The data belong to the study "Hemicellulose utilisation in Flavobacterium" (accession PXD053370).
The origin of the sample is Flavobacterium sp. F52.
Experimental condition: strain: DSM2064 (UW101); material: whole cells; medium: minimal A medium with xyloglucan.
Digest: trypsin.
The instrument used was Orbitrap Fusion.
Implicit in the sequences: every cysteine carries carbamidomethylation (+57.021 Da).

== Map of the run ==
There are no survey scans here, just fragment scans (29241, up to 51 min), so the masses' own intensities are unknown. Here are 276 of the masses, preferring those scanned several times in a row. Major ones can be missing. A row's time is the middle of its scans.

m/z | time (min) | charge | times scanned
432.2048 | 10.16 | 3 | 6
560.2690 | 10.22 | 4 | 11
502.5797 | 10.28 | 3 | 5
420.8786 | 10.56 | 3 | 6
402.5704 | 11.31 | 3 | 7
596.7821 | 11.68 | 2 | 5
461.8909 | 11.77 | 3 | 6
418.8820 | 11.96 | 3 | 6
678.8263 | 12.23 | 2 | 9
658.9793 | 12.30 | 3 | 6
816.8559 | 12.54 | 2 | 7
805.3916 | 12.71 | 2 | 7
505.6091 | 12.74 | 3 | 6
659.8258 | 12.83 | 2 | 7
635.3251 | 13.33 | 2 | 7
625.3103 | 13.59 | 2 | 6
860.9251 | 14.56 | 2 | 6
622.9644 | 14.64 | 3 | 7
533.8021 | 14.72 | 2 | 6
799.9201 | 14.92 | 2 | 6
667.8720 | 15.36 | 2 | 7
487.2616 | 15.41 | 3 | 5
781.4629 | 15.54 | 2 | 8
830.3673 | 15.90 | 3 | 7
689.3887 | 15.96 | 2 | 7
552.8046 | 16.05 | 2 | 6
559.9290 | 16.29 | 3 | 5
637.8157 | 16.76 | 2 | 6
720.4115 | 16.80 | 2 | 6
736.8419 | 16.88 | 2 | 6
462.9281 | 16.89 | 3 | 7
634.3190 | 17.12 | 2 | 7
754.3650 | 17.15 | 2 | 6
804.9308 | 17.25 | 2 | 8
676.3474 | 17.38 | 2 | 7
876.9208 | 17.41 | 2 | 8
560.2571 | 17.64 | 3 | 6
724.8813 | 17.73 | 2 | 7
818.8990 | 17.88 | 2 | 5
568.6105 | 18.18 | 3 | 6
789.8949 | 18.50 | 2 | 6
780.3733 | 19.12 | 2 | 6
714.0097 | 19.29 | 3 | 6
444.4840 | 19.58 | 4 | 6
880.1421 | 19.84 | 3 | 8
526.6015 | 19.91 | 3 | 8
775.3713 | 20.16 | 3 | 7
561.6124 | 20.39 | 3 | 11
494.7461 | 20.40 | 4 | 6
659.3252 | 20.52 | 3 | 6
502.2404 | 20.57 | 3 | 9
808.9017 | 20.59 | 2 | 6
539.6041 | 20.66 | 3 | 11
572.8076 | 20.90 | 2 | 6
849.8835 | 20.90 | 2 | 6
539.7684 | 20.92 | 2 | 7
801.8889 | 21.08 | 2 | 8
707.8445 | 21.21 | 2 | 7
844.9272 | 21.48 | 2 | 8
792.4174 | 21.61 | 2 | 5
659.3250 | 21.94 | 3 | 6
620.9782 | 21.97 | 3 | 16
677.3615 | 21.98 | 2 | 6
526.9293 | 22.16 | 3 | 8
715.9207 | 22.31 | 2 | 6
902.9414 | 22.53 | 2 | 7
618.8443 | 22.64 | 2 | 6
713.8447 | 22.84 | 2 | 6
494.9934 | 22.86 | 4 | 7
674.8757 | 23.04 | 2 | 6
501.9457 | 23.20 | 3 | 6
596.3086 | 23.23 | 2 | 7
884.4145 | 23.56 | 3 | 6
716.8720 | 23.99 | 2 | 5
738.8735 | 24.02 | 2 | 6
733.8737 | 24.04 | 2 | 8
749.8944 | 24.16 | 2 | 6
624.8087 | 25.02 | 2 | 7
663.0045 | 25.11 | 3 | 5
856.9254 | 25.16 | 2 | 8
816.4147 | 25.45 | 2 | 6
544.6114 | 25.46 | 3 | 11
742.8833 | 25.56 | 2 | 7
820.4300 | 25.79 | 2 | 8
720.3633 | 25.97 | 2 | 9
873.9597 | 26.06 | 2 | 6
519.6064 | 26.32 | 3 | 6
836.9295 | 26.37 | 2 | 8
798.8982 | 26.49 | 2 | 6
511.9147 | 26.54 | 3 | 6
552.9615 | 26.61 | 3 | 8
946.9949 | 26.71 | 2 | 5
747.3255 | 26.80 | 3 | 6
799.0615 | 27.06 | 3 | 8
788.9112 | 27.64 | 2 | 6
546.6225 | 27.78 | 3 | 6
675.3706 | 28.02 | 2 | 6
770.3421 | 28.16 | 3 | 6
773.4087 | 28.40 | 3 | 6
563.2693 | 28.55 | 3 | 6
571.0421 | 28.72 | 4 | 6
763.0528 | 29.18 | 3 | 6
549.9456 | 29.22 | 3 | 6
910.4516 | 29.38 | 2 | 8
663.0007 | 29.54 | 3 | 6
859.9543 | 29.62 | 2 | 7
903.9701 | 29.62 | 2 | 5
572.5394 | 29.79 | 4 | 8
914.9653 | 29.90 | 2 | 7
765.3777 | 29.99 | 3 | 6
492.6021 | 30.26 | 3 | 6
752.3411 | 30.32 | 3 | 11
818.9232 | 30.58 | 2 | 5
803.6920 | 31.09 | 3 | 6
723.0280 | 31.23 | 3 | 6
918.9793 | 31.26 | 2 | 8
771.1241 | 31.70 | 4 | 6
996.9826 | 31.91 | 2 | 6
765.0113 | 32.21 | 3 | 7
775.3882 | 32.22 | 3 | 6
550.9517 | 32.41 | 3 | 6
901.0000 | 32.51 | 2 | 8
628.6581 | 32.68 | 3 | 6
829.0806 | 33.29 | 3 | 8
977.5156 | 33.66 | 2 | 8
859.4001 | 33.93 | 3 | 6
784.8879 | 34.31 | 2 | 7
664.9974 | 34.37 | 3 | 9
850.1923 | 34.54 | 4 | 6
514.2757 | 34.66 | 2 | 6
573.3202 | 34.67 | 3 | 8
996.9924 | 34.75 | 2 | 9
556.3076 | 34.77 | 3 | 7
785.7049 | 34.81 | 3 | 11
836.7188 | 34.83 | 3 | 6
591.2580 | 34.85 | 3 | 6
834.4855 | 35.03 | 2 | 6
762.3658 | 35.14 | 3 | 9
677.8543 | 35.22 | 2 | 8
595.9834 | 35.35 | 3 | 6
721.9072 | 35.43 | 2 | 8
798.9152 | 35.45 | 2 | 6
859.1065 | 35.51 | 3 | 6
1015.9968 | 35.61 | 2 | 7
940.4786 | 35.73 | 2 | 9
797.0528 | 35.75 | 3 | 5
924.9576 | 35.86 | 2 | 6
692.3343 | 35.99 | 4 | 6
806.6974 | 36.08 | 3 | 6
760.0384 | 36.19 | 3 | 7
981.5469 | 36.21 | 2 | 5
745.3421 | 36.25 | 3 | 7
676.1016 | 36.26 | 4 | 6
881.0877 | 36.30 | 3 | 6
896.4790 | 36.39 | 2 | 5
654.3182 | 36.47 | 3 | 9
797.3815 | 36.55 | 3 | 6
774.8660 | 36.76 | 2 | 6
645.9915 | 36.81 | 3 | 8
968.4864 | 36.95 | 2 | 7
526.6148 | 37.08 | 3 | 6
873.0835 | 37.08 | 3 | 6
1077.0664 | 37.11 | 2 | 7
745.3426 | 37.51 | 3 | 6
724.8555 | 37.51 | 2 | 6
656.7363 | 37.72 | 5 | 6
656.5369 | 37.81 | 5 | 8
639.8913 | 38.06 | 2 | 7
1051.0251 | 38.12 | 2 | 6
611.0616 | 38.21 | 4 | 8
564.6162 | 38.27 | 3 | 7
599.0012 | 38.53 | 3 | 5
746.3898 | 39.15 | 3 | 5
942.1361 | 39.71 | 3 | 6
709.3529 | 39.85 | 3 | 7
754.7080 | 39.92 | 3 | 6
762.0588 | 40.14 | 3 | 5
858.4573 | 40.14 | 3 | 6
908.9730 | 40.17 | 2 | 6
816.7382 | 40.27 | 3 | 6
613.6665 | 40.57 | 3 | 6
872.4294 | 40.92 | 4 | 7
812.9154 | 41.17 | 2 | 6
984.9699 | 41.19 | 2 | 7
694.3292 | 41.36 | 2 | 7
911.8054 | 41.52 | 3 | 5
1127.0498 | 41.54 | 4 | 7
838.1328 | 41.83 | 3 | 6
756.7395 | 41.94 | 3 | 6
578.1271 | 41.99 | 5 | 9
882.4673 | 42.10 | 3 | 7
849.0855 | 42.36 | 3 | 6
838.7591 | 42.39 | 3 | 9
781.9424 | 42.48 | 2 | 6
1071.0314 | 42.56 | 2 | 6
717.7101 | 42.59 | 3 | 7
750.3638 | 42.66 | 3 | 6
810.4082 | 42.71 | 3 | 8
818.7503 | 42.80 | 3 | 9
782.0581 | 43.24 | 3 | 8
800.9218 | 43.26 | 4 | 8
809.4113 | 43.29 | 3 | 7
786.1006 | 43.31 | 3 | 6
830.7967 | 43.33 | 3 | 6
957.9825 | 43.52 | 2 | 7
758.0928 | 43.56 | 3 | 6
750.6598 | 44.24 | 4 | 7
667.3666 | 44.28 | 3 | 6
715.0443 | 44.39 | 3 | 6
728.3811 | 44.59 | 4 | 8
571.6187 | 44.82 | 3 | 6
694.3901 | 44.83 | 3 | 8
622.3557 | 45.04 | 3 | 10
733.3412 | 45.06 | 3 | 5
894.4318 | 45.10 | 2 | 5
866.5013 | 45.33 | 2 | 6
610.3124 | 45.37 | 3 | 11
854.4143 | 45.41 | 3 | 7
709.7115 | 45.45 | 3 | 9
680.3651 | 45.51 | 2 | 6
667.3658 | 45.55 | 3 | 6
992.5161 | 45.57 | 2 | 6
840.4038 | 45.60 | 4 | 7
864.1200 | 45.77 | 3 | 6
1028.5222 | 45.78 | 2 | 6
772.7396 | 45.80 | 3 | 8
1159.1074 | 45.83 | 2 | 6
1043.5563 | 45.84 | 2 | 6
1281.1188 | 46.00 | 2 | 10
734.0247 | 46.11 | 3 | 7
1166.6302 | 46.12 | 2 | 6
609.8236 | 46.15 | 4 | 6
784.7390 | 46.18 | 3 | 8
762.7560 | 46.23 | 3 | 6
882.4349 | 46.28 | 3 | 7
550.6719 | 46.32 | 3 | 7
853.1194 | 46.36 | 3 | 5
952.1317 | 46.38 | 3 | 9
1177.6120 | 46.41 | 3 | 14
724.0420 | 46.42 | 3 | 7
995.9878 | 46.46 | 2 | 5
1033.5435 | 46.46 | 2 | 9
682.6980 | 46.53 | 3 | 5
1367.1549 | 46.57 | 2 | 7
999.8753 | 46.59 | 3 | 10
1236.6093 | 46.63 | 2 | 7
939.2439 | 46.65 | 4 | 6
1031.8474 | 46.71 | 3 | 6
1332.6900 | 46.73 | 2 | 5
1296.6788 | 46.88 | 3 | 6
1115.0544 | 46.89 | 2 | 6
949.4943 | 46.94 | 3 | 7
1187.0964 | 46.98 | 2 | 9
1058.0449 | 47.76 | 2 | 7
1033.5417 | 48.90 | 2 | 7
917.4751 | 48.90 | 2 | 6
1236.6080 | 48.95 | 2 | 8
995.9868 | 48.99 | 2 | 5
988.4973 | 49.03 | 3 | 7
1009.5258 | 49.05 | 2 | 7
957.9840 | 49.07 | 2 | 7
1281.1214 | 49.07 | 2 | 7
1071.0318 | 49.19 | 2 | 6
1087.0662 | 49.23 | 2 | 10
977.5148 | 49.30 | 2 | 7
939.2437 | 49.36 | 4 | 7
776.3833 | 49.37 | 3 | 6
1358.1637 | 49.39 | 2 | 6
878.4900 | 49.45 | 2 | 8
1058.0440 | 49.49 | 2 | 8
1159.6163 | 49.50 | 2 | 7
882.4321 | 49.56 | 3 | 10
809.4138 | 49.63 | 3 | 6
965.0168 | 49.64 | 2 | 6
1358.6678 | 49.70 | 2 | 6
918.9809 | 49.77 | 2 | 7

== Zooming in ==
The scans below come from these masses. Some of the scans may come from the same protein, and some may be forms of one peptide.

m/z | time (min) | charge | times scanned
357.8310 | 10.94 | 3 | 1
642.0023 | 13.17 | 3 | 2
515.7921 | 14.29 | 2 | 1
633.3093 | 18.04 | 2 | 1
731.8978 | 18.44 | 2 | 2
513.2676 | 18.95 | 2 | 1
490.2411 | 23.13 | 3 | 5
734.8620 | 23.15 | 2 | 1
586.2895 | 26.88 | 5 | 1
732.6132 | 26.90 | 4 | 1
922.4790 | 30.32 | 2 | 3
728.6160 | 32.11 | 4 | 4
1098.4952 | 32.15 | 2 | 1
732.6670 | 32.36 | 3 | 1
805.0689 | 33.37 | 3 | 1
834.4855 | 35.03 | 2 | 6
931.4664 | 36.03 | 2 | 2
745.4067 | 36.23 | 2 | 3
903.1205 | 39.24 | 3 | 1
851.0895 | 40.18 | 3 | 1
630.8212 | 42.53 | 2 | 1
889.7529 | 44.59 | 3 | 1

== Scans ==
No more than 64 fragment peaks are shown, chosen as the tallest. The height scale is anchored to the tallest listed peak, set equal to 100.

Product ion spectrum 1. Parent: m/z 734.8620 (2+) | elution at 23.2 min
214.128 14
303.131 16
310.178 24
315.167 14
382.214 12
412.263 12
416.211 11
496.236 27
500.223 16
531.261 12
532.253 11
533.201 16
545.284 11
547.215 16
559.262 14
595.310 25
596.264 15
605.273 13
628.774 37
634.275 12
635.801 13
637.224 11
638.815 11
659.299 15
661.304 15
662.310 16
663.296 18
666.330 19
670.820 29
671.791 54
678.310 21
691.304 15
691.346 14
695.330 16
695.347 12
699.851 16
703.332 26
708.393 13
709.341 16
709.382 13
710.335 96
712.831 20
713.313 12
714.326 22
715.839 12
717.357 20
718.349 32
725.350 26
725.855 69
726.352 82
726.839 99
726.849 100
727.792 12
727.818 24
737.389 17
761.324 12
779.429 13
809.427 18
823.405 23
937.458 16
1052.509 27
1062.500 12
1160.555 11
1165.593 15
Ranked matches:
#1 HSLEELTNHFNK (90%)
Assigned peaks: 726.849 -> p-NH3++ 13C; 726.352 -> p-NH3++; 725.855 -> p-H2O++; 666.330 -> y11++; 709.341 -> b6; 596.264 -> b5; 691.346 -> b6-H2O; 531.261 -> b9++; 545.284 -> y4
Likely interfering peptide: AKDFNDAGELVYK (2+, m/z 735.36): 315.167 -> b3; 691.304 -> b6; 708.393 -> y6; 779.429 -> y7; 1160.555 -> b11

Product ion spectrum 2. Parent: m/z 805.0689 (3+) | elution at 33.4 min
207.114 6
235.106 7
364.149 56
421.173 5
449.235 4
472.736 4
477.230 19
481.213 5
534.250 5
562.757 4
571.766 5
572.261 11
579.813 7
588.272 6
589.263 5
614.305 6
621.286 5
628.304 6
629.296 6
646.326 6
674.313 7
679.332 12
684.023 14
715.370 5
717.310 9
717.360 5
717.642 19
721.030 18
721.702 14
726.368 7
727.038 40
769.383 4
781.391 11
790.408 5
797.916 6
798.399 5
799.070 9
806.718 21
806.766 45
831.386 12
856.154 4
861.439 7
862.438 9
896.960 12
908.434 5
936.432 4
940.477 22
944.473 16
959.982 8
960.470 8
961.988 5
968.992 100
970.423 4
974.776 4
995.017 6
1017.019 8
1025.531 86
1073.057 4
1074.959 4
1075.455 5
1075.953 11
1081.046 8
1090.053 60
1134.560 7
Ranked matches:
#1 AYELGSAQHANLTILDKYYDK (99%)
From: argininosuccinate synthase (argG, A0AAC9D402, Flavobacterium anhuiense)
Assigned peaks: 968.992 -> y17++; 1025.531 -> y18++; 1090.053 -> y19++; 364.149 -> b3; 727.038 -> y19+++; 940.477 -> y16++; 477.230 -> b4; 944.473 -> y7; 684.023 -> y18+++; 831.386 -> y6; 896.960 -> y15++; 781.391 -> y20+++; 799.070 -> p-H2O+++; 1081.046 -> y19-H2O++; 1017.019 -> y18-NH3++; 960.470 -> y17-NH3++; 959.982 -> y17-H2O++; 726.368 -> b14-H2O++; 235.106 -> b2; 579.813 -> y9++; 861.439 -> y14++; 674.313 -> b7-H2O; 995.017 -> b18++; 207.114 -> a2; 588.272 -> y4; 628.304 -> b12++; 571.766 -> b11++; 534.250 -> b5; 621.286 -> b6; 449.235 -> a4; 562.757 -> b11-H2O++; 472.736 -> y7++

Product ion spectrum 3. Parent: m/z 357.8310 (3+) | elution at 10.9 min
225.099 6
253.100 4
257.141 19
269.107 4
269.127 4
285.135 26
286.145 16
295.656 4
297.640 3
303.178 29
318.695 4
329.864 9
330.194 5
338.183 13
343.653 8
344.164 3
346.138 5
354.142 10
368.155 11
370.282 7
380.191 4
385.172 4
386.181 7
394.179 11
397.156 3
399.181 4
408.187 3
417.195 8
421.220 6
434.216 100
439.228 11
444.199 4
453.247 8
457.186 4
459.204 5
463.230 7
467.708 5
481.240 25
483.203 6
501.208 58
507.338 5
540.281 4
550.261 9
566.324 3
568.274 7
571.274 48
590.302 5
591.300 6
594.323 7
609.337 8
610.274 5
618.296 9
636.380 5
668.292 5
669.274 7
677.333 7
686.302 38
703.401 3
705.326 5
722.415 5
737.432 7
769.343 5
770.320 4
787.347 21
Ranked matches:
#1 HFTDHMQR (99%)
Assigned peaks: 434.216 -> y3; 501.208 -> b4; 571.274 -> y4; 686.302 -> y5; 303.178 -> y2; 285.135 -> b2; 787.347 -> y6; 257.141 -> a2; 286.145 -> y4++; 394.179 -> y6++; 354.142 -> TDH internal; 343.653 -> y5++; 417.195 -> y3-NH3; 386.181 -> b3; 669.274 -> y5-NH3; 483.203 -> b4-H2O; 769.343 -> y6-H2O; 467.708 -> y7++; 668.292 -> y5-H2O; 459.204 -> y7-NH3++; 269.107 -> HM internal; 770.320 -> y6-NH3; 385.172 -> y6-H2O++

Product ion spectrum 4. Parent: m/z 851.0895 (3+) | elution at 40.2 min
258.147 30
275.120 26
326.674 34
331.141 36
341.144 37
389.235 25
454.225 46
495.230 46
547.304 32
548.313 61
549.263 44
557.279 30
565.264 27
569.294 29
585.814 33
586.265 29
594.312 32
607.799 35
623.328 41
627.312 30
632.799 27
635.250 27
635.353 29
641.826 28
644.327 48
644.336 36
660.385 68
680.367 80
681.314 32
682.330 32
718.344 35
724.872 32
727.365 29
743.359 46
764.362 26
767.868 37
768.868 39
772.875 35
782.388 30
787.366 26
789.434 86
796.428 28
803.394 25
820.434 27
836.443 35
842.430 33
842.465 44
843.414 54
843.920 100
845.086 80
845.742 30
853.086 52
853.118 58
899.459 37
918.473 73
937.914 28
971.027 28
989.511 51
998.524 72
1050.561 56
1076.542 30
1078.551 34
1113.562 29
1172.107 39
Ranked matches:
#1 GYEVHTVLVDTGGFSAEELSAIEK (99%)
From: argininosuccinate synthase (argG, A0AAC9D402, Flavobacterium anhuiense)
Assigned peaks: 789.434 -> y7; 845.086 -> p-H2O+++; 918.473 -> y8; 998.524 -> b9; 660.385 -> y6; 989.511 -> y9; 899.459 -> b8; 607.799 -> b11++; 772.875 -> b15-H2O++; 547.304 -> y5; 258.147 -> y2-H2O; 557.279 -> b10++; 627.312 -> b12-H2O++; 1076.542 -> y10; 586.265 -> b5; 1113.562 -> b10; 389.235 -> y3

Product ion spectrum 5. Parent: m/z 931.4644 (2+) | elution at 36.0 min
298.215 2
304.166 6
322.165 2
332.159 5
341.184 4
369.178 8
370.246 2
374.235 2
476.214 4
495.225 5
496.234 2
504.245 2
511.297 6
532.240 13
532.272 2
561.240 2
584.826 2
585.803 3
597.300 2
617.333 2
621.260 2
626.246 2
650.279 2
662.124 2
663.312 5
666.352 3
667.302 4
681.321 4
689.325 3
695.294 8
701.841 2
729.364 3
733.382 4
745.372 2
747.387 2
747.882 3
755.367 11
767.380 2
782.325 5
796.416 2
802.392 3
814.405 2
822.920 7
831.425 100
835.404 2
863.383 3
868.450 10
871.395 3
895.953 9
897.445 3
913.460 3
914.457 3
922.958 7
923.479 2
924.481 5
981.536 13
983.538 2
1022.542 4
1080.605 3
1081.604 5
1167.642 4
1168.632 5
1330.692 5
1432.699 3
Ranked matches:
#1 AEPAYYSVLLEDHNIK (99%)
Assigned peaks: 831.425 -> y14++; 981.536 -> y8; 532.240 -> b5; 755.367 -> y6; 868.450 -> y7; 895.953 -> y15++; 695.294 -> b6; 369.178 -> b4; 822.920 -> y14-NH3++; 922.958 -> p-NH3++; 511.297 -> y4; 782.325 -> b7; 332.159 -> PAY internal; 495.225 -> PAYY internal; 1330.692 -> y11; 681.321 -> PAYYSV internal; 1167.642 -> y10; 341.184 -> a4; 747.882 -> y12++ 13C; 863.383 -> b8-H2O; 1080.605 -> y9; 747.387 -> y12++; 374.235 -> y3; 504.245 -> a5

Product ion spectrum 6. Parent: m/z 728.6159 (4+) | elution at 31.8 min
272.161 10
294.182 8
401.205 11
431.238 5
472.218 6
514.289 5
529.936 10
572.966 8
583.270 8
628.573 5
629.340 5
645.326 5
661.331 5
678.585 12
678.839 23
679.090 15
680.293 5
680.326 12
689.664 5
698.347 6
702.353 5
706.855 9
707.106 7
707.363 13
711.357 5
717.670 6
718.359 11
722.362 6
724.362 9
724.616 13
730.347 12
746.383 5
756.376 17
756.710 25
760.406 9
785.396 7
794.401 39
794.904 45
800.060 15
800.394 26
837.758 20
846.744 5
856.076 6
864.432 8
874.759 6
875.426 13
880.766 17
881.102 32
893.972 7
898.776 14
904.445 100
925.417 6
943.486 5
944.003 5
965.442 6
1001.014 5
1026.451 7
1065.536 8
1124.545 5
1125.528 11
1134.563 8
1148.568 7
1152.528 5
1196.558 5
Ranked matches:
#1 SLAELMHEDVAKPEITGSKDDLTHFK (99%)
Assigned peaks: 904.445 -> y24+++; 794.904 -> y14++ 13C; 794.401 -> y14++; 881.102 -> y23+++ 13C; 800.394 -> y21+++ 13C; 756.710 -> b21+++ 13C; 678.839 -> y24++++ 13C; 837.758 -> y22+++; 880.766 -> y23+++; 756.376 -> b21+++; 679.090 -> y24++++ 13C2; 800.060 -> y21+++; 875.426 -> y7; 724.616 -> p-NH3++++ 13C; 707.363 -> y25++++ 13C2; 678.585 -> y24++++; 1125.528 -> b10; 401.205 -> b4; 529.936 -> y14+++; 272.161 -> b3; 724.362 -> p-NH3++++; 706.855 -> y25++++; 760.406 -> y6; 294.182 -> y2; 1065.536 -> y19++; 785.396 -> y14-H2O++; 707.106 -> y25++++ 13C; 893.972 -> y16++; 1026.451 -> b9; 431.238 -> y3; 702.353 -> b13-H2O++; 943.486 -> y17++; 711.357 -> b13++; 645.326 -> b6; 1001.014 -> y18++; 1196.558 -> b11; 514.289 -> b5; 629.340 -> y17+++

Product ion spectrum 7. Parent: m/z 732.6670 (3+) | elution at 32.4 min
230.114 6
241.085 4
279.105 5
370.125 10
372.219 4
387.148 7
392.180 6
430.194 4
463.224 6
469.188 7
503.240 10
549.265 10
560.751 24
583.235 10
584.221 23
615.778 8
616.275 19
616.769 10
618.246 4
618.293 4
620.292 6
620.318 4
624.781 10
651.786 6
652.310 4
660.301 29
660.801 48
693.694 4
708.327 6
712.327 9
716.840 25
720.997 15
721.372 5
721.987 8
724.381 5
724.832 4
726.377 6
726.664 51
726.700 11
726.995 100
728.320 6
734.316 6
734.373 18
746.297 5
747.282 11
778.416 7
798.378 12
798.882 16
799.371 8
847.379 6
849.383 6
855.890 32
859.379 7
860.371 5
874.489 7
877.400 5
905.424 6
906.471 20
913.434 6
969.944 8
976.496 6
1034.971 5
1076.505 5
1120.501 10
Ranked matches:
#1 QEEVDYLAQN(deam)GVHYSWEK (98%)
From: a variant or close relative of argininosuccinate synthase (argG, A0AAC9D402, Flavobacterium anhuiense)
Assigned peaks: 726.995 -> p-NH3+++; 726.664 -> p-H2O+++; 855.890 -> y14++; 660.301 -> y11++; 716.840 -> y12++; 560.751 -> y9++; 584.221 -> b5-NH3; 616.275 -> y10-NH3++; 798.882 -> y13++ 13C; 798.378 -> y13++; 747.282 -> b6-NH3; 503.240 -> y8++; 370.125 -> b3-NH3; 583.235 -> b5-H2O; 624.781 -> y10++; 549.265 -> y4; 1120.501 -> y9; 712.327 -> y5; 969.944 -> y16++; 615.778 -> y10-H2O++; 859.379 -> b7-H2O; 387.148 -> b3; 469.188 -> b4-NH3; 905.424 -> y15++; 651.786 -> y11-NH3++; 734.316 -> b13-NH3++; 230.114 -> a2; 847.379 -> y14-NH3++; 849.383 -> y6; 708.327 -> y12-NH3++; 392.180 -> DYL internal; 877.400 -> b7; 746.297 -> b6-H2O; 860.371 -> b7-NH3; 241.085 -> b2-NH3

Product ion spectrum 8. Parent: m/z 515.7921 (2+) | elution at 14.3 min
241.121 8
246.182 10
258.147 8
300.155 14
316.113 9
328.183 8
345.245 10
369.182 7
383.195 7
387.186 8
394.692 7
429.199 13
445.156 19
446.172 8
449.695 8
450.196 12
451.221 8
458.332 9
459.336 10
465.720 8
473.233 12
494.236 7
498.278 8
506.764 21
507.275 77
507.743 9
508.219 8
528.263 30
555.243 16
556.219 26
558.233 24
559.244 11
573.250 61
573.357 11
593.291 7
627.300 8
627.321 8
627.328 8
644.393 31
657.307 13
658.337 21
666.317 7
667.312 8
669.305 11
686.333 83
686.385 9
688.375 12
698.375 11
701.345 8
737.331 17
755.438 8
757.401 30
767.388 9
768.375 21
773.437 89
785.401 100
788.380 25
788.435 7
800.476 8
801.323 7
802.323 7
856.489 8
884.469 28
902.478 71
Ranked matches:
#1 KEEADLVVK (99%)
From: NAD(P)-dependent dehydrogenase, short-chain alcohol dehydrogenase family (SAMN02927916_4185, A0ABY0M294, Flavobacterium anhuiense)
Assigned peaks: 785.401 -> b7; 773.437 -> y7; 686.333 -> b6; 507.275 -> p-NH3++; 902.478 -> y8; 573.250 -> b5; 644.393 -> y6; 757.401 -> a7; 884.469 -> b8; 556.219 -> b5-NH3; 768.375 -> b7-NH3; 658.337 -> a6; 445.156 -> EEAD internal; 555.243 -> b5-H2O; 300.155 -> ADL internal; 429.199 -> EADL internal; 573.357 -> y5; 669.305 -> b6-NH3; 345.245 -> y3; 246.182 -> y2; 316.113 -> EAD internal; 767.388 -> b7-H2O; 458.332 -> y4; 387.186 -> b3; 328.183 -> DLV internal; 258.147 -> b2

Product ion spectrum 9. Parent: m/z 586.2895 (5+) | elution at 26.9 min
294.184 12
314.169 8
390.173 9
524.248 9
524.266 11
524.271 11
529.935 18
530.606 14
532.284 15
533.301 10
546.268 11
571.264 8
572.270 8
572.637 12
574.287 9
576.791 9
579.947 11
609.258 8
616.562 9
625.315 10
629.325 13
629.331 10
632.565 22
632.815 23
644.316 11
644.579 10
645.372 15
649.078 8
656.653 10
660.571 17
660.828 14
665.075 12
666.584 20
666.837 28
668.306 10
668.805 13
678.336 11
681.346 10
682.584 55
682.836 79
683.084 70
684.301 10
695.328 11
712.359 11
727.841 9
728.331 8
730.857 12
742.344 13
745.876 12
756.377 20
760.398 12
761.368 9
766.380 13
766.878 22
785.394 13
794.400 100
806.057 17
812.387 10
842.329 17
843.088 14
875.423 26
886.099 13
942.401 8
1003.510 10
Compared with scan 6, this peptide measures about 15.98 Da heavier. Recurring here: scan 6's y2, y6, y7, y14++, y14+++ and y17+++. Shifted by that mass, divided by the ion's charge: that scan's y22+++ to 843.088, y23+++ to 886.099.
Ranked matches:
#1 SLAELM(ox)HEDVAKPEITGSKDDLTHFK (90%)
Assigned peaks: 794.400 -> y14++; 875.423 -> y7; 756.377 -> y20+++; 529.935 -> y14+++; 532.284 -> y4; 645.372 -> y5; 843.088 -> y22+++; 886.099 -> y23+++; 785.394 -> y14-H2O++; 745.876 -> y13++; 572.637 -> y15+++; 760.398 -> y6; 294.184 -> y2; 546.268 -> y24^5; 629.331 -> y17+++; 681.346 -> y12++; 1003.510 -> y8; 574.287 -> y10++; 314.169 -> LAE internal; 571.264 -> b10++

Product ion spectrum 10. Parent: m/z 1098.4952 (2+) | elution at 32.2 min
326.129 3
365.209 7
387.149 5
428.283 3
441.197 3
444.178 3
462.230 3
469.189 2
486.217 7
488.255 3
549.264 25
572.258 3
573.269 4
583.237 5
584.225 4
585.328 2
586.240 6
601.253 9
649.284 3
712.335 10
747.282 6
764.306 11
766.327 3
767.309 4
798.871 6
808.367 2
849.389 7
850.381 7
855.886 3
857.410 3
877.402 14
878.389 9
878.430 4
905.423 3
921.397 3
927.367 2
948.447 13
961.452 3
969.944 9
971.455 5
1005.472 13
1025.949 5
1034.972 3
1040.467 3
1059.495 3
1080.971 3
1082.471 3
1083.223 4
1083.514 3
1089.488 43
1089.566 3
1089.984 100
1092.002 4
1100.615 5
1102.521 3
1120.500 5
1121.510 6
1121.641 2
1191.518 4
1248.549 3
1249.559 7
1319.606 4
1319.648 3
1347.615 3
Same neutral mass as scan 7, at another charge and at about the same time. Shared peaks include that scan's b7, y4, y5, y6, y9, y14++, y15++ and y16++.
Ranked matches:
#1 QEEVDYLAQN(deam)GVHYSWEK (99%)
From: a variant or close relative of argininosuccinate synthase (argG, A0AAC9D402, Flavobacterium anhuiense)
Assigned peaks: 1089.984 -> p-NH3++; 1089.488 -> p-H2O++; 549.264 -> y4; 877.402 -> b7; 948.447 -> b8; 1005.472 -> y8; 764.306 -> b6; 712.335 -> y5; 969.944 -> y16++; 601.253 -> b5; 849.389 -> y6; 486.217 -> b4; 1121.510 -> y9 13C; 747.282 -> b6-NH3; 1025.949 -> y17-NH3++; 583.237 -> b5-H2O; 387.149 -> b3; 1120.500 -> y9; 584.225 -> b5-NH3; 1191.518 -> b10; 1319.606 -> y11; 1248.549 -> b11; 905.423 -> y15++; 855.886 -> y14++; 462.230 -> y3; 961.452 -> y16-NH3++; 1347.615 -> b12; 469.189 -> b4-NH3

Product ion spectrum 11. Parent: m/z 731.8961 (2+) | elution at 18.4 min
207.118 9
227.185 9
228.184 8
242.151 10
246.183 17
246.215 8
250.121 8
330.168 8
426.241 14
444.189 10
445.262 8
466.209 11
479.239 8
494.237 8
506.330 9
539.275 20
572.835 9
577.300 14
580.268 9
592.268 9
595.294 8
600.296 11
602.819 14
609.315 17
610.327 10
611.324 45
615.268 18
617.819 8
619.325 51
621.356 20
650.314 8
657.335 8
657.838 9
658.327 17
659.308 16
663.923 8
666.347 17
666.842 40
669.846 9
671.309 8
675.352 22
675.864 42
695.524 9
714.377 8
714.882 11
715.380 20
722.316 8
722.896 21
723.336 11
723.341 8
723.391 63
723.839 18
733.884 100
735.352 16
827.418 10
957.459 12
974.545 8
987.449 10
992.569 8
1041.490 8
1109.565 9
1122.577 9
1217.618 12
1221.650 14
Ranked matches:
#1 LQTEQNKDFIVK (99%)
Assigned peaks: 723.391 -> p-NH3++; 611.324 -> y10++; 666.842 -> y11-NH3++; 675.352 -> y11++; 722.896 -> p-H2O++; 621.356 -> y5; 666.347 -> y11-H2O++; 246.183 -> y2; 609.315 -> b10++; 1221.650 -> y10; 602.819 -> y10-NH3++; 957.459 -> b8; 1217.618 -> b10; 600.296 -> b5; 242.151 -> b2; 506.330 -> y4; 974.545 -> y8-NH3; 479.239 -> b8++

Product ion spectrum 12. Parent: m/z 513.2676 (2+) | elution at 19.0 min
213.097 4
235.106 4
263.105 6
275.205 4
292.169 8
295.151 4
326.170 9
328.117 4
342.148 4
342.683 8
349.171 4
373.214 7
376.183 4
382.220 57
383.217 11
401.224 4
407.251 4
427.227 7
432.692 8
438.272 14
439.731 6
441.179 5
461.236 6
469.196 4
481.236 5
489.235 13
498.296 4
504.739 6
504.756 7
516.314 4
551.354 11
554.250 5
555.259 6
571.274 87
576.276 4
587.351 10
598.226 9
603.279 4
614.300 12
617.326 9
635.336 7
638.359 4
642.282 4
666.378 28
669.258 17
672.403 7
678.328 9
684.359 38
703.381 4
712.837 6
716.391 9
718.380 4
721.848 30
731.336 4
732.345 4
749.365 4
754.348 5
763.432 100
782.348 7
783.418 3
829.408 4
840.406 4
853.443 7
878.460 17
Ranked matches:
#1 FDPDIYKK (99%)
Assigned peaks: 763.432 -> y6; 382.220 -> y6++; 666.378 -> y5; 878.460 -> y7; 438.272 -> y3; 489.235 -> PDIY internal; 551.354 -> y4; 326.170 -> PDI internal; 617.326 -> PDIYK internal; 504.756 -> p-NH3++; 373.214 -> y6-H2O++; 263.105 -> b2; 439.731 -> y7++; 275.205 -> y2; 235.106 -> a2; 342.148 -> b3-H2O

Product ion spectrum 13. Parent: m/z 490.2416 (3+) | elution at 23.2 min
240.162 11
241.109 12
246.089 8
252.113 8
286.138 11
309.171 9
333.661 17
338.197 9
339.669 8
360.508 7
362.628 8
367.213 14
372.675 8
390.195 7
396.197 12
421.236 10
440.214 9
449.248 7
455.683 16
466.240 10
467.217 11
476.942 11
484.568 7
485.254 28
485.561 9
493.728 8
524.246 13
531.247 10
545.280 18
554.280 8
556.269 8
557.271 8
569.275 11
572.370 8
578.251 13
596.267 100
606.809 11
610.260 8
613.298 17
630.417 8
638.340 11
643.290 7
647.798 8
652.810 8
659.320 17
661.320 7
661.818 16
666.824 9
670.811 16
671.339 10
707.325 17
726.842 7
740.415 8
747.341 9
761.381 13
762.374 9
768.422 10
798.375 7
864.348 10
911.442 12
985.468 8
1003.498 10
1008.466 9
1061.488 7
Ranked matches:
#1 HSLEELTNHFNK (98%)
Assigned peaks: 596.267 -> b5; 485.254 -> LEEL internal; 545.280 -> y4; 659.320 -> y5; 661.818 -> b11++; 578.251 -> b5-H2O; 467.217 -> b4; 531.247 -> b9++; 557.271 -> y9-H2O++; 652.810 -> b11-H2O++; 985.468 -> y8-NH3; 484.568 -> p-NH3+++; 1061.488 -> b9

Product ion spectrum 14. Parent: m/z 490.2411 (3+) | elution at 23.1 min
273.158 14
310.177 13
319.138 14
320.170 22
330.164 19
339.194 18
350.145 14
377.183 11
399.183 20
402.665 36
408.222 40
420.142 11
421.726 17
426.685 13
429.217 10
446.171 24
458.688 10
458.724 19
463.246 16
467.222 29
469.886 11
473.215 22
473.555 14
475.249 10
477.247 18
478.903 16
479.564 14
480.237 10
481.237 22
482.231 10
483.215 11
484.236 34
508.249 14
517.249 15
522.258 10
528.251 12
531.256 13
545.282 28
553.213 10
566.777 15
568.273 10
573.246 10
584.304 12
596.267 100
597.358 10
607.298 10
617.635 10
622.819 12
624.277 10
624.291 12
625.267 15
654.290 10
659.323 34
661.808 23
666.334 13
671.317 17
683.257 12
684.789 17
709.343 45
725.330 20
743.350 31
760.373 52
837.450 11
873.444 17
The same precursor as scan 13 and at about the same time. Recurring here: scan 13's b4, b5, b9++, b11++, y4 and y5.
Ranked matches:
#1 HSLEELTNHFNK (99%)
Assigned peaks: 596.267 -> b5; 760.373 -> y6; 709.343 -> b6; 408.222 -> y3; 484.236 -> p-H2O+++; 659.323 -> y5; 743.350 -> y6-NH3; 467.222 -> b4; 545.282 -> y4; 661.808 -> b11++; 320.170 -> b3-H2O; 330.164 -> y5++; 873.444 -> y7; 666.334 -> y11++; 531.256 -> b9++; 622.819 -> y10++; 528.251 -> y4-NH3; 522.258 -> b9-H2O++; 568.273 -> a5

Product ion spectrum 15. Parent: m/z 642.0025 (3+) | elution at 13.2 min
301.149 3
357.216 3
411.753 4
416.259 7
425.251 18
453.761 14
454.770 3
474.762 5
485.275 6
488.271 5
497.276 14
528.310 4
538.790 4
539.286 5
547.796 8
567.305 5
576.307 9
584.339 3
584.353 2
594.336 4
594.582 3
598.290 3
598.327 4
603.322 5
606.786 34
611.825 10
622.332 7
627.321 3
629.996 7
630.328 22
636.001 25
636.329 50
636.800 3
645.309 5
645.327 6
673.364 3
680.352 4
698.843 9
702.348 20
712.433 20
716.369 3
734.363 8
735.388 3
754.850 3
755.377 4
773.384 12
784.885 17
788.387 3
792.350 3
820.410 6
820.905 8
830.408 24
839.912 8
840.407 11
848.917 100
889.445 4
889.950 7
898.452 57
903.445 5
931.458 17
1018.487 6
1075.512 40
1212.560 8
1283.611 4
Ranked matches:
#1 KVGATAIAHGSTGAGNDQIR (99%)
From: argininosuccinate synthase (argG, A0AAC9D402, Flavobacterium anhuiense)
Assigned peaks: 848.917 -> y18++; 898.452 -> y19++; 636.329 -> p-NH3+++; 1075.512 -> y11; 606.786 -> y12++; 636.001 -> p-H2O+++; 830.408 -> y8; 712.433 -> b8; 702.348 -> y6; 425.251 -> b9++; 931.458 -> y9; 784.885 -> y16++; 453.761 -> b10++; 497.276 -> b11++; 773.384 -> y7; 840.407 -> y18-NH3++; 611.825 -> b14++; 698.843 -> y14++; 576.307 -> b13++; 734.363 -> y15++; 839.912 -> y18-H2O++; 1212.560 -> y12; 820.905 -> y17++ 13C; 547.796 -> b12++; 889.950 -> y19-NH3++; 416.259 -> y3; 1018.487 -> y10; 645.327 -> y5; 820.410 -> y17++; 488.271 -> b11-H2O++; 567.305 -> b13-H2O++; 539.286 -> b12-NH3++; 603.322 -> b14-NH3++; 1283.611 -> y13; 755.377 -> y7-H2O; 889.445 -> y19-H2O++; 528.310 -> b6; 538.790 -> b12-H2O++; 301.149 -> GATA internal; 627.321 -> y5-H2O

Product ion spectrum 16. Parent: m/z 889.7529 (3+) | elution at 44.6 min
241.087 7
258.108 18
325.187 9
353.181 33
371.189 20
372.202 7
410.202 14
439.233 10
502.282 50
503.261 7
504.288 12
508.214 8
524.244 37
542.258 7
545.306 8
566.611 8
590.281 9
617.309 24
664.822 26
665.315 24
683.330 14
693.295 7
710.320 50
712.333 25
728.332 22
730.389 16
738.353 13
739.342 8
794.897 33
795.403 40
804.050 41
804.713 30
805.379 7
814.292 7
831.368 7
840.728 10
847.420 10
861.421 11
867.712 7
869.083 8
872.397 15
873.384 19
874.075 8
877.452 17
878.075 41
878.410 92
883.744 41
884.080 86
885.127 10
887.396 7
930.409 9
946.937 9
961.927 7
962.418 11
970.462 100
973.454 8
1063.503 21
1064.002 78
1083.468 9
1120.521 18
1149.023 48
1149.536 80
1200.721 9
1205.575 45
Ranked matches:
#1 EQLGNWYGMLFHEGQFLDPVMR (99%)
From: argininosuccinate synthase (argG, A0AAC9D402, Flavobacterium anhuiense)
Assigned peaks: 970.462 -> y16++; 884.080 -> p-NH3+++; 502.282 -> y4; 710.320 -> b6-H2O; 1149.023 -> y19++; 1205.575 -> y20++; 804.050 -> y20+++; 883.744 -> p-H2O+++; 795.403 -> y13++ 13C; 524.244 -> b5-H2O; 353.181 -> b3-H2O; 794.897 -> y13++; 664.822 -> y11++; 617.309 -> y5; 728.332 -> b6; 1063.503 -> y17++; 371.189 -> b3; 873.384 -> b7-H2O; 258.108 -> b2; 1120.521 -> y18++; 877.452 -> y7; 730.389 -> y6; 410.202 -> b4-H2O; 738.353 -> y12++; 439.233 -> y7++; 930.409 -> b8-H2O; 887.396 -> b15-NH3++; 542.258 -> b5; 503.261 -> y8++

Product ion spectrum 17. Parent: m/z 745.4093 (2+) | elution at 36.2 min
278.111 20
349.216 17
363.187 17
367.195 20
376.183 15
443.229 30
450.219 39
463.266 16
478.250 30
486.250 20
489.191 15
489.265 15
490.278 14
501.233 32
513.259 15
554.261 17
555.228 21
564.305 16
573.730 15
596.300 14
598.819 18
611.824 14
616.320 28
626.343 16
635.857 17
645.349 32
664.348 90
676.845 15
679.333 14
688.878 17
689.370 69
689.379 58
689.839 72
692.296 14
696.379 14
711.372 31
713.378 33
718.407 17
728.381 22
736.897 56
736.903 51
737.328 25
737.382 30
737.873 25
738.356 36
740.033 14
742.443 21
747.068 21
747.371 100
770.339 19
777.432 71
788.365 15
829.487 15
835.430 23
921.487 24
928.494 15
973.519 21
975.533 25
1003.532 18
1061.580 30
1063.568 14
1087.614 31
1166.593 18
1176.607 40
Ranked matches:
#1 VTLDGNLLTISSEK (99%)
From: HSP20 family protein (hspA, A0AAC9GJD7, Flavobacterium anhuiense)
Assigned peaks: 664.348 -> y6; 777.432 -> y7; 736.897 -> p-NH3++; 1176.607 -> y11; 450.219 -> y4; 713.378 -> b7; 645.349 -> y12++; 1061.580 -> y10; 486.250 -> b5; 363.187 -> y3

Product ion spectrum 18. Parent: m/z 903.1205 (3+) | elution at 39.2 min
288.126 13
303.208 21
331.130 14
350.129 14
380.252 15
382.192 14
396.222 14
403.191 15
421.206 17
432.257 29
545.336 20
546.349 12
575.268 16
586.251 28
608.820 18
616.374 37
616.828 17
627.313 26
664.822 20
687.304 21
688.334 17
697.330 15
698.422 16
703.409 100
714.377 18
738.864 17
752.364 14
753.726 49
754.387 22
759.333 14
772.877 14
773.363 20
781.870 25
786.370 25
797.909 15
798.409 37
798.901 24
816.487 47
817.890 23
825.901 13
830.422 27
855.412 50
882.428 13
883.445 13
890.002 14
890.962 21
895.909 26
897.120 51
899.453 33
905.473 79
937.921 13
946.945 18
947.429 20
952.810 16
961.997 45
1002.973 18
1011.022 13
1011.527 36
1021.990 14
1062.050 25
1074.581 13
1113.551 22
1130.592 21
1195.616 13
Relative to scan 4, this peptide measures about 156.09 Da heavier. The peaks in common include scan 4's b5, b8 and b10. Moved by the same mass: scan 4's y3 to 545.336 (y4 here), y5 to 703.409 (y6 here), y6 to 816.487 (y7 here), y8 to 1074.581 (y9 here).
Ranked matches:
#1 GYEVHTVLVDTGGFSAEELSAIEKR (99%)
From: argininosuccinate synthase (argG, A0AAC9D402, Flavobacterium anhuiense)
Assigned peaks: 703.409 -> y6; 897.120 -> p-H2O+++; 855.412 -> y16++; 816.487 -> y7; 616.374 -> y5; 899.453 -> b8; 432.257 -> y3; 586.251 -> b5; 627.313 -> b12-H2O++; 786.370 -> b7; 781.870 -> b15++; 1113.551 -> b10; 687.304 -> b6; 303.208 -> y2; 664.822 -> b13++; 545.336 -> y4; 1002.973 -> b19++; 616.828 -> y11++; 738.864 -> y14-NH3++; 797.909 -> y15++; 772.877 -> b15-H2O++; 350.129 -> b3; 1011.022 -> y19++; 1074.581 -> y9

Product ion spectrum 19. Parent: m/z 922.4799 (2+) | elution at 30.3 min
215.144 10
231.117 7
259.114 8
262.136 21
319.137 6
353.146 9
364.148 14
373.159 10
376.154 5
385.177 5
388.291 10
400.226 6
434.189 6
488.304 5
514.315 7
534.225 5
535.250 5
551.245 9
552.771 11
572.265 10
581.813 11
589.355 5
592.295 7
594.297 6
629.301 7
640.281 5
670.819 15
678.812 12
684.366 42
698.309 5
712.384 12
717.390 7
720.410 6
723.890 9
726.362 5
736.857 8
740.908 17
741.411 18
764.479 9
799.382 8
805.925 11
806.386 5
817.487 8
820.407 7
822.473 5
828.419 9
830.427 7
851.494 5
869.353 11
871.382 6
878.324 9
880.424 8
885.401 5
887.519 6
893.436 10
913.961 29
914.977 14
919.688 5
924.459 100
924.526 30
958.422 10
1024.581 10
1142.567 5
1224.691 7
Relative to scan 2, the neutral mass is about 569.24 Da lighter. Shared peaks include that scan's b3. Moved by the same mass, divided by the ion's charge: that scan's y17++ to 684.366 (y13++ here), y18++ to 740.908 (y14++ here).
Ranked matches:
#1 AYELGSAQHANLTILDK (90%)
From: argininosuccinate synthase (argG, A0AAC9D402, Flavobacterium anhuiense)
Assigned peaks: 684.366 -> y13++; 913.961 -> p-NH3++; 262.136 -> y2; 741.411 -> y14++ 13C; 740.908 -> y14++; 364.148 -> b3; 1024.581 -> y9; 887.519 -> y8; 488.304 -> y4; 589.355 -> y5; 726.362 -> b14-H2O++

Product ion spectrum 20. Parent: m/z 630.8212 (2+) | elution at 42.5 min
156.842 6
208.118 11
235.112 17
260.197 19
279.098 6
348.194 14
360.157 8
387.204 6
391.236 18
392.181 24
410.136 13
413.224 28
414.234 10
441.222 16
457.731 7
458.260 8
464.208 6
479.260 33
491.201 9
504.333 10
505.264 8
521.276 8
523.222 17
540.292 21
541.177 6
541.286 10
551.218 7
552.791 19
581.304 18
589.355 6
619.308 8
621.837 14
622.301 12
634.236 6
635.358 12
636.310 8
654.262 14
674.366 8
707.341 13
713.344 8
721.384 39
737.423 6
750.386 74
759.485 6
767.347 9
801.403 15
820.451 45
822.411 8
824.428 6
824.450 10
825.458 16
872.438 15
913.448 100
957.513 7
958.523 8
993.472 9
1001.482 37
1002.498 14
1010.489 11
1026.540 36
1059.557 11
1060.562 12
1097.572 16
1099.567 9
Ranked matches:
#1 YALYDMIMLK (99%)
From: nicotinate-nucleotide diphosphorylase (carboxylating) (SAMN02927916_2539, A0ABY0LRM1, Flavobacterium anhuiense)
Assigned peaks: 913.448 -> y7; 750.386 -> y6; 1026.540 -> y8; 392.181 -> LYD internal; 540.292 -> y9-H2O++; 260.197 -> y2; 391.236 -> y3; 235.112 -> b2; 523.222 -> LYDM internal; 1097.572 -> y9; 348.194 -> b3; 410.136 -> YDM internal; 635.358 -> y5; 622.301 -> p-NH3++; 491.201 -> DMIM internal; 505.264 -> y8-NH3++; 360.157 -> DMI internal

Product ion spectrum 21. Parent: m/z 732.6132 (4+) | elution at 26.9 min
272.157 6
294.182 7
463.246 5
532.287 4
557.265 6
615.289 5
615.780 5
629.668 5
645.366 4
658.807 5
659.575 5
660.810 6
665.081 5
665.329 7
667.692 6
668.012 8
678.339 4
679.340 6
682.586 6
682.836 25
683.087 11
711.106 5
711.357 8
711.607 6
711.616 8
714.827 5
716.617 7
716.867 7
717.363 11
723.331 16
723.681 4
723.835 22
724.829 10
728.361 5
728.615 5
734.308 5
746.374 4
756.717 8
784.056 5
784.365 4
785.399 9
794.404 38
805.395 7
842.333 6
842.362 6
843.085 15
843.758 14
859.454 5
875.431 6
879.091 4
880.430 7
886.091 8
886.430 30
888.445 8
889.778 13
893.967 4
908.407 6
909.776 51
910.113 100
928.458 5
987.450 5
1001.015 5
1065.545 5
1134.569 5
Same neutral mass as scan 9, at another charge and at about the same time. Shared peaks include scan 9's y2, y4, y5, y7, y14++, y22+++ and y23+++.
Ranked matches:
#1 SLAELM(ox)HEDVAKPEITGSKDDLTHFK (90%)
Assigned peaks: 910.113 -> y24+++ 13C; 909.776 -> y24+++; 794.404 -> y14++; 843.085 -> y22+++; 785.399 -> y14-H2O++; 886.091 -> y23+++; 294.182 -> y2; 805.395 -> y21+++; 716.617 -> p-CH4SO++++; 716.867 -> p-CH4SO++++ 13C; 682.586 -> y24++++; 667.692 -> y18+++; 875.431 -> y7; 272.157 -> b3; 728.361 -> p-NH3++++; 728.615 -> p-NH3++++ 13C; 1065.545 -> y19++; 1001.015 -> y18++; 893.967 -> y16++; 532.287 -> y4; 645.366 -> y5

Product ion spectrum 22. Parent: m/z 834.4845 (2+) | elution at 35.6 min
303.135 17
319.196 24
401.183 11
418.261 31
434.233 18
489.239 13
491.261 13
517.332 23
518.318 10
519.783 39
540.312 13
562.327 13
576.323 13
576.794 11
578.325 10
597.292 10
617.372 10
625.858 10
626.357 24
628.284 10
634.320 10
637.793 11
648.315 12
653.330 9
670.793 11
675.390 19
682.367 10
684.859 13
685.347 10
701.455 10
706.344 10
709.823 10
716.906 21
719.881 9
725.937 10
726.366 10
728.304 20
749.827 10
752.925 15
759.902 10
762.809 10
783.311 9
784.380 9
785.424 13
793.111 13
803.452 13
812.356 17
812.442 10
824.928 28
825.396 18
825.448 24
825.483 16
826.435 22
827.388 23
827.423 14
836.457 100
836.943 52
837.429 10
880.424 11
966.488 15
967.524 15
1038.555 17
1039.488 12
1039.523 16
Ranked matches:
#1 SVGIRPLEDAIVVTAK (90%)
Assigned peaks: 519.783 -> b10++; 418.261 -> y4; 319.196 -> y3; 517.332 -> y5; 716.906 -> b14-H2O++; 675.390 -> b13++; 1038.555 -> b10; 825.483 -> p-H2O++; 752.925 -> b15-NH3++; 967.524 -> b9; 576.323 -> b11++; 578.325 -> y11++; 701.455 -> y7; 625.858 -> b12++

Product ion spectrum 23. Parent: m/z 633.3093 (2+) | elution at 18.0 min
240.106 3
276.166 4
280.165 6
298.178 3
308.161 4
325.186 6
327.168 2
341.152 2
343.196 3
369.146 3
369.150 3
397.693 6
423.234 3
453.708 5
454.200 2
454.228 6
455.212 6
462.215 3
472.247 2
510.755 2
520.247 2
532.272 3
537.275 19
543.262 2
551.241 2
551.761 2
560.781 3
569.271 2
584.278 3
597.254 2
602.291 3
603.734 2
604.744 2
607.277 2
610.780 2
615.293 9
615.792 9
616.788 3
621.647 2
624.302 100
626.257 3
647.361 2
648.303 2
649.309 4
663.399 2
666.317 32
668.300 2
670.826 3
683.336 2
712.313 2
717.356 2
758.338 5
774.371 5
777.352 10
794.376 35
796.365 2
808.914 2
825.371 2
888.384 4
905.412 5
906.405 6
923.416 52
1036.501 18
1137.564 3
Ranked matches:
#1 QTIEQENFTR (99%)
From: HSP20 family protein (hspA, A0AAC9GJD7, Flavobacterium anhuiense)
Assigned peaks: 624.302 -> p-H2O++; 923.416 -> y7; 794.376 -> y6; 666.317 -> y5; 537.275 -> y4; 1036.501 -> y8; 777.352 -> y6-NH3; 454.228 -> b4-H2O; 397.693 -> y6++; 325.186 -> b3-H2O; 455.212 -> b4-NH3; 905.412 -> y7-H2O; 276.166 -> y2; 423.234 -> y3; 343.196 -> b3; 462.215 -> y7++; 712.313 -> b6-NH3; 648.303 -> y5-H2O; 825.371 -> b7-H2O; 520.247 -> y4-NH3

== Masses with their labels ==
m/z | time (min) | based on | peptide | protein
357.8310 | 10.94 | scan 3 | HFTDHMQR | -
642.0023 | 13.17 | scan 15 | KVGATAIAHGSTGAGNDQIR | argG
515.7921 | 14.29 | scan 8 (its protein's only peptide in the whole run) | KEEADLVVK | NAD(P)-dependent dehydrogenase, short-chain alcohol dehydrogenase family (A0ABY0M294) (rests on one peptide)
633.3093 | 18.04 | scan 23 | QTIEQENFTR | hspA
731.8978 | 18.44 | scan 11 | LQTEQNKDFIVK | -
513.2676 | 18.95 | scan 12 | FDPDIYKK | -
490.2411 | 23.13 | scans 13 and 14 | HSLEELTNHFNK | -
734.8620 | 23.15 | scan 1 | HSLEELTNHFNK | -
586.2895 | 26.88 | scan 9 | SLAELM(ox)HEDVAKPEITGSKDDLTHFK | -
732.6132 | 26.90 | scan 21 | SLAELM(ox)HEDVAKPEITGSKDDLTHFK | -
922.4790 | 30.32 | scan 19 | AYELGSAQHANLTILDK | argG
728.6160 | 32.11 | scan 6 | SLAELMHEDVAKPEITGSKDDLTHFK | -
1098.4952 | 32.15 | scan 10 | QEEVDYLAQN(deam)GVHYSWEK | a variant or close relative of argG
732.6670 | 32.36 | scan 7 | QEEVDYLAQN(deam)GVHYSWEK | a variant or close relative of argG
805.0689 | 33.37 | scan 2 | AYELGSAQHANLTILDKYYDK | argG
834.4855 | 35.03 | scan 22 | SVGIRPLEDAIVVTAK | -
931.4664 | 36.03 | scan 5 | AEPAYYSVLLEDHNIK | -
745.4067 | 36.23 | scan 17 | VTLDGNLLTISSEK | hspA
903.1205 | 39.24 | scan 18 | GYEVHTVLVDTGGFSAEELSAIEKR | argG
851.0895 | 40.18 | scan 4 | GYEVHTVLVDTGGFSAEELSAIEK | argG
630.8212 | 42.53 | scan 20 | YALYDMIMLK | nicotinate-nucleotide diphosphorylase (carboxylating) (A0ABY0LRM1)
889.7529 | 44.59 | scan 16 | EQLGNWYGMLFHEGQFLDPVMR | argG

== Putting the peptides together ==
- Scans 2, 4, 7, 10, 15, 16, 18 and 19: 7 peptides of argininosuccinate synthase (argG, A0AAC9D402, Flavobacterium anhuiense) or of its close relatives.
- Scans 17 and 23: 2 peptides of HSP20 family protein (hspA, A0AAC9GJD7, Flavobacterium anhuiense). These scans cover residues 70-83 and 87-96 of its 150 residues.